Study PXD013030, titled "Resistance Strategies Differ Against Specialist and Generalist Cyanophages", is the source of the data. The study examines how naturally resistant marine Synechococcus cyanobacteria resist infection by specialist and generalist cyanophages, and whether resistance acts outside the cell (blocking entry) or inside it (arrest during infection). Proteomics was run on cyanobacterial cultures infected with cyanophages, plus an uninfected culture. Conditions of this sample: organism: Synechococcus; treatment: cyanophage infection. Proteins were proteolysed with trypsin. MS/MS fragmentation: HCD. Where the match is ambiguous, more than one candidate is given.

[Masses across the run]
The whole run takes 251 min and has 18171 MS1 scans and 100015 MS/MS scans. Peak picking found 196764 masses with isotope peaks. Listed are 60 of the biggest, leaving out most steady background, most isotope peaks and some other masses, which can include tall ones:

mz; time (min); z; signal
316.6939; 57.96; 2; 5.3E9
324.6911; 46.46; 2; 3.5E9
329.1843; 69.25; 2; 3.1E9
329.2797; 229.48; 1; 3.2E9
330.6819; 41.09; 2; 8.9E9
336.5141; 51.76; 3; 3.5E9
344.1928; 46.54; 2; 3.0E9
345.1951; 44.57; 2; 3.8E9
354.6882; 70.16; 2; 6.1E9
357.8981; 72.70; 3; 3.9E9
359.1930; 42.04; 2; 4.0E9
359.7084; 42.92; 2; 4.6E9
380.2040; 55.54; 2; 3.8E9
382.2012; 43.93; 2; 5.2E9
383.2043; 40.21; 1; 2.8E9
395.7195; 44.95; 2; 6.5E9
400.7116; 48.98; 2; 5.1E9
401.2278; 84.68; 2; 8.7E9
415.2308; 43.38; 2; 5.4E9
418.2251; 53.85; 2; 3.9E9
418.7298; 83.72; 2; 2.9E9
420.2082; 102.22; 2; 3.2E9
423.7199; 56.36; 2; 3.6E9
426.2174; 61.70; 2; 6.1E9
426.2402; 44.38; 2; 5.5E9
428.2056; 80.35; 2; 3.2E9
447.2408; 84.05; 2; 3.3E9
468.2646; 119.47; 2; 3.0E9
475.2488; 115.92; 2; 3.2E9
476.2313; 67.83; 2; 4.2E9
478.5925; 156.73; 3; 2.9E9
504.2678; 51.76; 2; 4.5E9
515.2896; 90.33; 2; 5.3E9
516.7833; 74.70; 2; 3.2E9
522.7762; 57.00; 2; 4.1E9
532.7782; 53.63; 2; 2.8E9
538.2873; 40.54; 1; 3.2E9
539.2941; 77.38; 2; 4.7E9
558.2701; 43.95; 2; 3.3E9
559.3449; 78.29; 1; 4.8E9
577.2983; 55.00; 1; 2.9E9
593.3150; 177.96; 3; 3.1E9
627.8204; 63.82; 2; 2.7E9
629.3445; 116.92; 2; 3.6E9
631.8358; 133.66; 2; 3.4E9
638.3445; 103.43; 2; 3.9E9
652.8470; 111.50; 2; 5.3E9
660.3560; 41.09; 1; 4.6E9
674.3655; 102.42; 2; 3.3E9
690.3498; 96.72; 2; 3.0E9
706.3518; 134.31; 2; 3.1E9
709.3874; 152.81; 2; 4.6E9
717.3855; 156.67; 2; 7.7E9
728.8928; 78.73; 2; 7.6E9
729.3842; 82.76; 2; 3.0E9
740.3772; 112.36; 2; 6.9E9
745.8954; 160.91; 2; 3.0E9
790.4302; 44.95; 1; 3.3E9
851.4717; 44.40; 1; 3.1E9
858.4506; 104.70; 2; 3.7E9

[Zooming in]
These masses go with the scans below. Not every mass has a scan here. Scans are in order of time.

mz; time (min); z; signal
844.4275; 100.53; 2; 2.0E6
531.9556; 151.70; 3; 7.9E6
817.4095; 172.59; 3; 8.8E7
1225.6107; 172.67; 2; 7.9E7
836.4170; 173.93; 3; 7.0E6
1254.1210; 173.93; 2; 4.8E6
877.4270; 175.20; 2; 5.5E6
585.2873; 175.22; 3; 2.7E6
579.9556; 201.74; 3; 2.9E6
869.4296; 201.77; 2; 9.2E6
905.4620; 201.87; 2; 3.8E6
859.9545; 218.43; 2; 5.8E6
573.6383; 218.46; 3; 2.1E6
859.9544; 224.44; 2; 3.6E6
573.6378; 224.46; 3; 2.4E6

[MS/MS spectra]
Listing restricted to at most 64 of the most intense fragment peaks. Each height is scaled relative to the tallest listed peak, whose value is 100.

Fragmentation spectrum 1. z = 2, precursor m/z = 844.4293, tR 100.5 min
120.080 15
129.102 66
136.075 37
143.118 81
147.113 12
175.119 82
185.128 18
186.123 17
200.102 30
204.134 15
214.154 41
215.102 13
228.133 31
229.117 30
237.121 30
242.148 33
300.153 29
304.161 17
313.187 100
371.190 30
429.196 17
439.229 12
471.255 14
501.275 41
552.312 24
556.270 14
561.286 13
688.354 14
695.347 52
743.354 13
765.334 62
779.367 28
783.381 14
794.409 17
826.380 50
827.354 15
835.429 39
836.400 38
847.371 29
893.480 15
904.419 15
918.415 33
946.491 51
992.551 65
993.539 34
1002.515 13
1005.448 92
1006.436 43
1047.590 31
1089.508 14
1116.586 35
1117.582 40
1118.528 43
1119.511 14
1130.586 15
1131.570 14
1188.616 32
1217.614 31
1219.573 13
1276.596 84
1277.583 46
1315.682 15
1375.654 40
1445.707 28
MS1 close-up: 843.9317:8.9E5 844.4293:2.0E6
Rank 1: IAQVGTISAGNDEEVGK (confidence 99%)
What each peak is: y1-H2O 129.10 | y1 147.11 | b2 185.13 | y2-H2O 186.12 | y2 204.13 | b3 313.19 | b6-H2O 552.31 | y5 561.29 | y15-H2O^2 743.35 | y16-NH3^2 779.37 | parent-H2O^2 835.43 | y8 847.37 | y9 918.42 | y10 1005.45 | y11 1118.53 | y12 1219.57 | y13 1276.60 | y14 1375.65

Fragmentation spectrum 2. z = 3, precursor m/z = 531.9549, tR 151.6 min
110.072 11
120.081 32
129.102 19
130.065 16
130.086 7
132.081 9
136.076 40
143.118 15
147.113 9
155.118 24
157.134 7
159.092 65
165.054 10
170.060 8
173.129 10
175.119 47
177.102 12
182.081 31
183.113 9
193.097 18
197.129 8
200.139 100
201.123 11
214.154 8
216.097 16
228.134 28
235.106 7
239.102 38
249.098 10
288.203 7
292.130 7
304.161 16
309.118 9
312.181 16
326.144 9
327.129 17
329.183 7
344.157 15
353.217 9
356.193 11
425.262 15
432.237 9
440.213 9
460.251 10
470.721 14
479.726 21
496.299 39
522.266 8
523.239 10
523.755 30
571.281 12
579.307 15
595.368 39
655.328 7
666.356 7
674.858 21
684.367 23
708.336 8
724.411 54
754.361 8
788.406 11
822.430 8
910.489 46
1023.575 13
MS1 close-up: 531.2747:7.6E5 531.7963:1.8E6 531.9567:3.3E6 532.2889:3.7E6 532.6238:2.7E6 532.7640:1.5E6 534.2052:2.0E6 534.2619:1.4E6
Rank 1: (cam)-AVQSQLWEVAIHR (confidence 70%)
What each peak is: imm H 110.07 | imm W 159.09 | y1 175.12 | a2 200.14 | internal-QS 216.10 | b2 228.13 | y2 312.18 | internal-QSQ-H2O 326.14 | internal-SQL 329.18 | internal-QSQ 344.16 | b3 356.19 | y3 425.26 | y4 496.30 | b5 571.28 | y5 595.37 | b6-H2O 666.36 | y11-H2O^2 674.86 | b6 684.37 | y6 724.41 | y7 910.49 | y8 1023.58

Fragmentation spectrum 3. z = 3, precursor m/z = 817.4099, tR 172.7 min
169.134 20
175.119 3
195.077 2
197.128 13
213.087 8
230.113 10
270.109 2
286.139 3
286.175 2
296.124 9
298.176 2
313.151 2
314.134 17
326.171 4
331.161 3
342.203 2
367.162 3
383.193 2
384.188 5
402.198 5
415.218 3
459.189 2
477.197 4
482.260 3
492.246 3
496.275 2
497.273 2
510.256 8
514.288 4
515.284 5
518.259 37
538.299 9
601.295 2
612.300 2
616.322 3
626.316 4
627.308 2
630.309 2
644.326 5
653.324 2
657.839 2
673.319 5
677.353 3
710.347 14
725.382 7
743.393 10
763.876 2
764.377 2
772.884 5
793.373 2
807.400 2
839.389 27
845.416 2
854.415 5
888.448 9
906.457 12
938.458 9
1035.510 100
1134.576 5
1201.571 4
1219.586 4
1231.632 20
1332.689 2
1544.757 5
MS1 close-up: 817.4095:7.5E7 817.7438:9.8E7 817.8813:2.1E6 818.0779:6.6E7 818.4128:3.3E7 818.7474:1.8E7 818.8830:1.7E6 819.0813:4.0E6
Rank 1: TQTAIEVYPDTPVPVEGDYSLR (confidence 99%)
What each peak is: internal-PV-CO 169.13 | y1 175.12 | internal-PV 197.13 | b2-NH3 213.09 | b2 230.11 | internal-VEG 286.14 | internal-TAI 286.18 | internal-TPV 298.18 | b3-H2O 313.15 | b3-NH3 314.13 | internal-PVE 326.17 | b3 331.16 | internal-IEV 342.20 | internal-PVEG 383.19 | b4-H2O 384.19 | b4 402.20 | internal-TAIE 415.22 | internal-YPDT 477.20 | b5-H2O 497.27 | internal-PDTPV 510.26 | b5 515.28 | y9^2 518.26 | y4 538.30 | y11^2 616.32 | b6-H2O 626.32 | b6 644.33 | y5 653.32 | y12-H2O^2 657.84 | y6 710.35 | b7-H2O 725.38 | b7 743.39 | y14-H2O^2 763.88 | y14-NH3^2 764.38 | y14^2 772.88 | y7 839.39 | y15-H2O^2 845.42 | y15^2 854.42 | b8-H2O 888.45 | b8 906.46 | y8 938.46 | y9 1035.51 | y10 1134.58 | b11-H2O 1201.57 | b11 1219.59 | y11 1231.63 | y12 1332.69 | y14 1544.76

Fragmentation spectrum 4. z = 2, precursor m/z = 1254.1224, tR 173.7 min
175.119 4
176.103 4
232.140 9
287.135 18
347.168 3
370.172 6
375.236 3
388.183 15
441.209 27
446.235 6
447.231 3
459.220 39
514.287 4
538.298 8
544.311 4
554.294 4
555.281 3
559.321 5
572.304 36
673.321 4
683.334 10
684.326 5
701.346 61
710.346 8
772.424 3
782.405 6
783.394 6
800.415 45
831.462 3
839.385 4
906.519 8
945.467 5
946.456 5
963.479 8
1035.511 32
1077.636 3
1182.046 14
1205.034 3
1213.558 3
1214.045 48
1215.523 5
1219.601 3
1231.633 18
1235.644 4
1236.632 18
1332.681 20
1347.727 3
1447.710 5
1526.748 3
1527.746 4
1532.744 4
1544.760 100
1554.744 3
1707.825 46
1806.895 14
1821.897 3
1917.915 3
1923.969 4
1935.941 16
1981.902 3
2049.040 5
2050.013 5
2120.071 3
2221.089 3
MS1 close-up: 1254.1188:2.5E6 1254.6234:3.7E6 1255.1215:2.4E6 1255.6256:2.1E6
Rank 1: (cam)-TQTAIEVYPDTPVPVEGDYSLR (confidence 50%)
What each peak is: y1 175.12 | b2 287.14 | b3-H2O 370.17 | y3 375.24 | b3 388.18 | b4-H2O 441.21 | b4 459.22 | y4 538.30 | a5 544.31 | b5-H2O 554.29 | b5-NH3 555.28 | b5 572.30 | b6-H2O 683.33 | b6-NH3 684.33 | b6 701.35 | y6 710.35 | a7 772.42 | b7-H2O 782.41 | b7-NH3 783.39 | b7 800.42 | y7 839.39 | b8-H2O 945.47 | b8-NH3 946.46 | b8 963.48 | y9 1035.51 | y11 1231.63 | y12 1332.68 | y13 1447.71 | y14-H2O 1526.75 | y14-NH3 1527.75 | y14 1544.76 | y15 1707.83 | y16 1806.90 | y17-H2O 1917.92 | y17 1935.94 | y19 2120.07 | y20 2221.09

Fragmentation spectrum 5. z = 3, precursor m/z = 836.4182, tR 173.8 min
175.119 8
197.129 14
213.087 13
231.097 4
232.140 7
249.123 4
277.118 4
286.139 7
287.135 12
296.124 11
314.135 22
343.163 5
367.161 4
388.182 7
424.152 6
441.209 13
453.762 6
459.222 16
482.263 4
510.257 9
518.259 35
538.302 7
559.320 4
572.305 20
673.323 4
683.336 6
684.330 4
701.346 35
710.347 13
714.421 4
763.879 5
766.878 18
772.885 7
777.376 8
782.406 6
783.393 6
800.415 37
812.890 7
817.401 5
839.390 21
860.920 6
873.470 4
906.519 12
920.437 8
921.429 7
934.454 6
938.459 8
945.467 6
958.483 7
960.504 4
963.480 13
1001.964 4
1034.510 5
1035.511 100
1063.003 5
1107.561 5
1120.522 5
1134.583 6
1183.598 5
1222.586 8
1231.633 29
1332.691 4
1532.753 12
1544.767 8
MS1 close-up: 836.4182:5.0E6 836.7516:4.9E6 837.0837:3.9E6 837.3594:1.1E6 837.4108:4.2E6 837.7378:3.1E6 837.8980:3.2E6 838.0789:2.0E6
Compared with scan 3, the neutral mass is about 57.02 Da heavier. The peaks in common include scan 3's y8, y9, y9^2, y10, y11, y12, y14 and y14^2. Shifted by that mass: scan 3's b2 to 287.14, b3 to 388.18, b4 to 459.22, b5 to 572.31, b6 to 701.35.
Rank 1: (cam)-TQTAIEVYPDTPVPVEGDYSLR (confidence 70%)
What each peak is: y1 175.12 | internal-PV 197.13 | internal-PD 213.09 | internal-VEG 286.14 | b2 287.14 | internal-PDT-H2O 296.12 | internal-PDT 314.14 | b3 388.18 | b4-H2O 441.21 | b4 459.22 | internal-PDTPV 510.26 | y9^2 518.26 | y4 538.30 | b5 572.31 | b6-H2O 683.34 | b6 701.35 | y6 710.35 | y14-H2O^2 763.88 | y14^2 772.89 | b7-H2O 782.41 | b7-NH3 783.39 | b7 800.42 | y7 839.39 | y8-NH3 921.43 | y8 938.46 | b8-H2O 945.47 | b8 963.48 | y9 1035.51 | y10 1134.58 | y11 1231.63 | y12 1332.69 | y14 1544.77

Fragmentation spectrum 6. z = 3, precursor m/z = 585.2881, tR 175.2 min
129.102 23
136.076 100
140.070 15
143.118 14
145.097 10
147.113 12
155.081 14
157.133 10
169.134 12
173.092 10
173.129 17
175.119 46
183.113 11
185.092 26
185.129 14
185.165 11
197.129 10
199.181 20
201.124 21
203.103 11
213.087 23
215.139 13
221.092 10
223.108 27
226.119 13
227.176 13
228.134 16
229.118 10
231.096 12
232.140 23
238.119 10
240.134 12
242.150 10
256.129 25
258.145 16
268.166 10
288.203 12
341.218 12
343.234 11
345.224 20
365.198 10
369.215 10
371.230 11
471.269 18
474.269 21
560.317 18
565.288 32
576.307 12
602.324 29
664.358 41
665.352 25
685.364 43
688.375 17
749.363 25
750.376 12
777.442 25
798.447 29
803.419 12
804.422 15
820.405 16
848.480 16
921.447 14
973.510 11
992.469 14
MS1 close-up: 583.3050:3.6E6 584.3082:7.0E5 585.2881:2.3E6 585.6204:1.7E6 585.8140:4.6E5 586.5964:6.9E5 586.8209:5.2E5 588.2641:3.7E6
Rank 1: ETPSALYATAM(ox)QELGR (confidence 99%)
What each peak is: imm Y 136.08 | y1 175.12 | a2 203.10 | b2-H2O 213.09 | b2 231.10 | y2 232.14 | internal-PSA-H2O 238.12 | internal-PSA 256.13 | y3 345.22 | internal-PSAL 369.22 | y4 474.27 | y5 602.32 | y6-CH4SO 685.36 | y6 749.36 | y7 820.41 | y8 921.45 | y9 992.47
Likely also present: YGTALVFWGR (2+), giving b2 221.09 | y4 565.29 | y5 664.36 | y6 777.44 | y7 848.48

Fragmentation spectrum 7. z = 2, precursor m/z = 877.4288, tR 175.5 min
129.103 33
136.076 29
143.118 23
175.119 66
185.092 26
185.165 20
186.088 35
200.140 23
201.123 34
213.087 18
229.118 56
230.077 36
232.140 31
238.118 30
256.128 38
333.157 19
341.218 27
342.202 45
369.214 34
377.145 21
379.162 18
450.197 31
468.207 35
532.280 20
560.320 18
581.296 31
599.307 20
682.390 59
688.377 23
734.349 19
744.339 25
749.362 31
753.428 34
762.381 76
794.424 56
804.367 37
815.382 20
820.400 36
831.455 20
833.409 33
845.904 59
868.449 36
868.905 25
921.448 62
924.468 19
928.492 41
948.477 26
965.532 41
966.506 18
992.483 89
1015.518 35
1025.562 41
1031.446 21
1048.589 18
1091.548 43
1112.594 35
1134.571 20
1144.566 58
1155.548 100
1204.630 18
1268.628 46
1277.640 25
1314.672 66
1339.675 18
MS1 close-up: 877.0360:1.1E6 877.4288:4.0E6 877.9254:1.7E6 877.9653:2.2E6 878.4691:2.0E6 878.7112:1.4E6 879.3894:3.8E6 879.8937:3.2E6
Same neutral mass as scan 6, in a different charge state and at about the same time. Shared peaks include scan 6's y1, y2, y6, y7, y8 and y9.
Rank 1: ETPSALYATAM(ox)QELGR (confidence 99%)
What each peak is: imm Y 136.08 | y1 175.12 | b2-H2O 213.09 | y2 232.14 | internal-PSA-H2O 238.12 | internal-PSA 256.13 | internal-PSAL 369.21 | b5-H2O 468.21 | internal-PSALY 532.28 | b6-H2O 581.30 | b6 599.31 | y6 749.36 | y7 820.40 | b8 833.41 | parent-NH3^2 868.91 | y8 921.45 | y9-CH4SO 928.49 | y9 992.48 | y10-CH4SO 1091.55 | y10 1155.55 | y11-CH4SO 1204.63 | y11 1268.63 | y12 1339.68

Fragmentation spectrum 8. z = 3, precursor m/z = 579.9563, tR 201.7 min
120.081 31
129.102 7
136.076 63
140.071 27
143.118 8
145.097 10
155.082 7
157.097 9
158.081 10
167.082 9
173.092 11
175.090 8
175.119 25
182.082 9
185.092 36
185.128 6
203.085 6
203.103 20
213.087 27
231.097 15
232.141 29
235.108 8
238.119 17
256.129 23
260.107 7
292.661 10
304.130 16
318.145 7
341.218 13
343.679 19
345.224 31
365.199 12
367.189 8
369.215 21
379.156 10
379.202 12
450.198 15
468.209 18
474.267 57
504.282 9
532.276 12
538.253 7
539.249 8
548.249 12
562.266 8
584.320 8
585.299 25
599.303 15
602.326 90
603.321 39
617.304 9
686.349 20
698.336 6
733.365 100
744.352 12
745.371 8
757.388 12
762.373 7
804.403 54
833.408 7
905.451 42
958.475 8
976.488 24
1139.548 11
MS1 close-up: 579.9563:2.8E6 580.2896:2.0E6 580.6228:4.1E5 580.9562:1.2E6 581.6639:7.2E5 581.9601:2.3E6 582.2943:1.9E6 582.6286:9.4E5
Relative to scan 6, this peptide measures about 16.00 Da lighter. Shared peaks include scan 6's b2, y1, y2, y3, y4 and y5. Shifted by that mass: scan 6's y6 to 733.37, y7 to 804.40, y8 to 905.45, y9 to 976.49.
Rank 1: ETPSALYATAMQELGR (confidence 99%)
What each peak is: imm Y 136.08 | internal-AT-CO 145.10 | internal-AT-H2O 155.08 | internal-PS-CO 157.10 | internal-PS-H2O 167.08 | internal-AT 173.09 | internal-AM-CO 175.09 | y1 175.12 | internal-PS 185.09 | internal-AL 185.13 | internal-AM 203.09 | a2 203.10 | b2-H2O 213.09 | b2 231.10 | y2 232.14 | internal-YA 235.11 | internal-PSA-H2O 238.12 | internal-PSA 256.13 | internal-MQ 260.11 | y5-H2O^2 292.66 | internal-TAM 304.13 | y3 345.22 | y6^2 367.19 | internal-PSAL 369.22 | b5-H2O 468.21 | y4 474.27 | internal-PSALY 532.28 | y5-H2O 584.32 | y5-NH3 585.30 | b6 599.30 | y5 602.33 | y6 733.37 | b7-H2O 744.35 | y14-H2O^2 745.37 | b7 762.37 | y7 804.40 | b8 833.41 | y8 905.45 | y9-H2O 958.48 | y9 976.49 | y10 1139.55

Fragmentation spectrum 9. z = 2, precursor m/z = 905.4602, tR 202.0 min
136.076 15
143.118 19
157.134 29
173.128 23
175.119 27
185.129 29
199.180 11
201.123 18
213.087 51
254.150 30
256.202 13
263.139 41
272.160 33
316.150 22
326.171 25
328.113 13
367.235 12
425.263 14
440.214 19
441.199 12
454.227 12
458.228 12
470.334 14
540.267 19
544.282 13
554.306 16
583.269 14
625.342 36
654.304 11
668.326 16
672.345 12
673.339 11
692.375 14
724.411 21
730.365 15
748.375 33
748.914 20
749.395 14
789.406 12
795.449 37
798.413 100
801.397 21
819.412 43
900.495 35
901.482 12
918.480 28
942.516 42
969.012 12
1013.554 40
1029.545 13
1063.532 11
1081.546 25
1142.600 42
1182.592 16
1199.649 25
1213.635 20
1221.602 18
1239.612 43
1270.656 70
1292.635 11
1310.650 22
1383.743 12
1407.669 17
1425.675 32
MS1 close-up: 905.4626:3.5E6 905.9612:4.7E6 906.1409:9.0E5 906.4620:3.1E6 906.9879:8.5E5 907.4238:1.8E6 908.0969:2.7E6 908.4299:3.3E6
Rank 1: VDPDLGAEAFAVAEHLR (confidence 99%)
What each peak is: y1 175.12 | internal-PDL 326.17 | internal-DPD 328.11 | y3 425.26 | internal-DPDL 441.20 | internal-PDLGA 454.23 | b5 540.27 | y4 554.31 | internal-PDLGAE 583.27 | y5 625.34 | b7 668.33 | y13^2 692.38 | y6 724.41 | y15-H2O^2 789.41 | y7 795.45 | y15^2 798.41 | y8 942.52 | y9 1013.55 | y10 1142.60 | y11 1213.64 | y12 1270.66 | y13 1383.74

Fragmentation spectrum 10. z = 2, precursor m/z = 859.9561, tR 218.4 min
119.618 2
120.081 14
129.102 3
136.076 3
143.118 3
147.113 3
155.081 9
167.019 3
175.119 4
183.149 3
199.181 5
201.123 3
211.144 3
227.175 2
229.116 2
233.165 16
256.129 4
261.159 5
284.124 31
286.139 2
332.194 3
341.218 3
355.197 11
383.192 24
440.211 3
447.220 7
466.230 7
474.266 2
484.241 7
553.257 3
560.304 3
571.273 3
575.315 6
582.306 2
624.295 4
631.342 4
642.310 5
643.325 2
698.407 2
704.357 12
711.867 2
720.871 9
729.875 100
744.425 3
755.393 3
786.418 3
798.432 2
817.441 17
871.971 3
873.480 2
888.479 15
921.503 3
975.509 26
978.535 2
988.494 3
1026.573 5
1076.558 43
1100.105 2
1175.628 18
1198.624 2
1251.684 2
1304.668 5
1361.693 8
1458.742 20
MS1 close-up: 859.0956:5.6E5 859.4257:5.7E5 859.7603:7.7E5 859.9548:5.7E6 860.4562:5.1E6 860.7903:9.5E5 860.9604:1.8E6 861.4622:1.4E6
Rank 1: FLPGEVTSAIETS(fo)LAR (confidence 85%)
What each peak is: imm F 120.08 | internal-PG 155.08 | y1 175.12 | internal-LP-CO 183.15 | internal-VT 201.12 | internal-LP 211.14 | internal-EV 229.12 | a2 233.17 | b2 261.16 | internal-PGE 284.12 | internal-GEV 286.14 | internal-PGEV 383.19 | y4 474.27 | internal-PGEVT 484.24 | internal-PGEVTS 571.27 | y5 575.32 | y6 704.36 | y14-H2O^2 720.87 | y14^2 729.88 | y15^2 786.42 | y7 817.44 | y8 888.48 | y9 975.51 | y10 1076.56 | y11 1175.63 | y12 1304.67 | y13 1361.69 | y14 1458.74

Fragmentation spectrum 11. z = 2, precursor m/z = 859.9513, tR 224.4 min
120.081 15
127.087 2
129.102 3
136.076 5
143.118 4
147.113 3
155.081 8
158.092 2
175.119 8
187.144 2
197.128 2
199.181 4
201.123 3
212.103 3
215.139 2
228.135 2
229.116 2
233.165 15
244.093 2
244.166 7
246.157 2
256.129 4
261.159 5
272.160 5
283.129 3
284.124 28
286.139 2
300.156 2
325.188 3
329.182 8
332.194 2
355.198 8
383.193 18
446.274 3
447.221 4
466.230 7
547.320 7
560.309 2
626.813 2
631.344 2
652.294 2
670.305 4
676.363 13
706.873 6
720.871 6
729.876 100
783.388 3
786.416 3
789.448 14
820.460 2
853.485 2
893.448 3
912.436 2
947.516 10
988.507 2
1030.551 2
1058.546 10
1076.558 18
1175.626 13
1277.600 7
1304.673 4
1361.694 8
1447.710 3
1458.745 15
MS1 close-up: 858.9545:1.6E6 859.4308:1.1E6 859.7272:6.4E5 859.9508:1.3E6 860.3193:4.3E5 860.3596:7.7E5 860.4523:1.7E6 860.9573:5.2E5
The same precursor as scan 10, but 6 min later. A modification may sit on another residue here, which would move the fragments between the two sites. The peaks in common include scan 10's y1, y10, y11, y12, y13, y14, y14^2 and y15^2.
Rank 1: FLPGEVT(fo)SAIETSLAR (confidence 90%)
What each peak is: imm F 120.08 | internal-PG-CO 127.09 | internal-PG 155.08 | y1-NH3 158.09 | y1 175.12 | internal-SL 201.12 | a2 233.17 | y2 246.16 | b2 261.16 | internal-SAI 272.16 | internal-PGE 284.12 | internal-GEV 286.14 | internal-PGEV 383.19 | y4 446.27 | y5 547.32 | y6 676.36 | y14-H2O^2 720.87 | y14^2 729.88 | y15^2 786.42 | y7 789.45 | y9 947.52 | y10-H2O 1058.55 | y10 1076.56 | y11 1175.63 | y12 1304.67 | y13 1361.69 | y14 1458.75

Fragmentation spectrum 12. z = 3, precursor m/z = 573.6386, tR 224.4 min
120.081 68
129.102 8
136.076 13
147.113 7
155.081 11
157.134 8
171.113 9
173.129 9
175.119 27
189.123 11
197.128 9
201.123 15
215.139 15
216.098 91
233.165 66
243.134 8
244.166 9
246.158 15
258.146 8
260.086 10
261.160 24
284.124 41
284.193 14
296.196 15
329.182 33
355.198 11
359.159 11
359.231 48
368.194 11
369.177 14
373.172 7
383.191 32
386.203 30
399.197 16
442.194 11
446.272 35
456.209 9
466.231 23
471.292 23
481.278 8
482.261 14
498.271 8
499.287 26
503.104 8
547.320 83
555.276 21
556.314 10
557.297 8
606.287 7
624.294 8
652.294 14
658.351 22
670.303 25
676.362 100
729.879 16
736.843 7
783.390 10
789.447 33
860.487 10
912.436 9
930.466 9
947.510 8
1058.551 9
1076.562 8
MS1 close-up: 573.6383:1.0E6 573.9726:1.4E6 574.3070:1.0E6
Same neutral mass as scan 10, at another charge, but 6 min later. A modification may sit on another residue here, which would move the fragments between the two sites. The peaks in common include scan 10's b2, y1, y10 and y14^2.
Rank 1: FLPGEVT(fo)SAIETSLAR (confidence 70%); or FLPGEVTS(fo)AIETSLAR (confidence 20%)
These differ only in where the modification sits.
What each peak is for the leading candidate: imm F 120.08 | internal-PG 155.08 | internal-SL-CO 173.13 | y1 175.12 | internal-SL 201.12 | internal-IE-CO 215.14 | a2 233.17 | internal-IE 243.13 | y2 246.16 | b2 261.16 | internal-PGE 284.12 | internal-PGEV 383.19 | y4 446.27 | y5 547.32 | y6-H2O 658.35 | y6 676.36 | y14^2 729.88 | y7 789.45 | y8 860.49 | b9-H2O 912.44 | b9 930.47 | y9 947.51 | y10-H2O 1058.55 | y10 1076.56

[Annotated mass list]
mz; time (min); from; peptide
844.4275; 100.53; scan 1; IAQVGTISAGNDEEVGK
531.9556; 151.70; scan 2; (cam)-AVQSQLWEVAIHR (uncertain)
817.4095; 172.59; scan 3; TQTAIEVYPDTPVPVEGDYSLR
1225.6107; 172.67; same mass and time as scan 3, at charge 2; TQTAIEVYPDTPVPVEGDYSLR
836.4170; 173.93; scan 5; (cam)-TQTAIEVYPDTPVPVEGDYSLR (uncertain)
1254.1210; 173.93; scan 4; (cam)-TQTAIEVYPDTPVPVEGDYSLR (only a guess)
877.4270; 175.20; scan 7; ETPSALYATAM(ox)QELGR
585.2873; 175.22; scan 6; ETPSALYATAM(ox)QELGR
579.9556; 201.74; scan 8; ETPSALYATAMQELGR
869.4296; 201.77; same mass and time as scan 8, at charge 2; ETPSALYATAMQELGR
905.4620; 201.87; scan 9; VDPDLGAEAFAVAEHLR
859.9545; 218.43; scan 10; FLPGEVTSAIETS(fo)LAR
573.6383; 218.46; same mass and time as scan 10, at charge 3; FLPGEVTSAIETS(fo)LAR
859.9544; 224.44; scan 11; FLPGEVT(fo)SAIETSLAR
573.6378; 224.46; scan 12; FLPGEVT(fo)SAIETSLAR (site uncertain)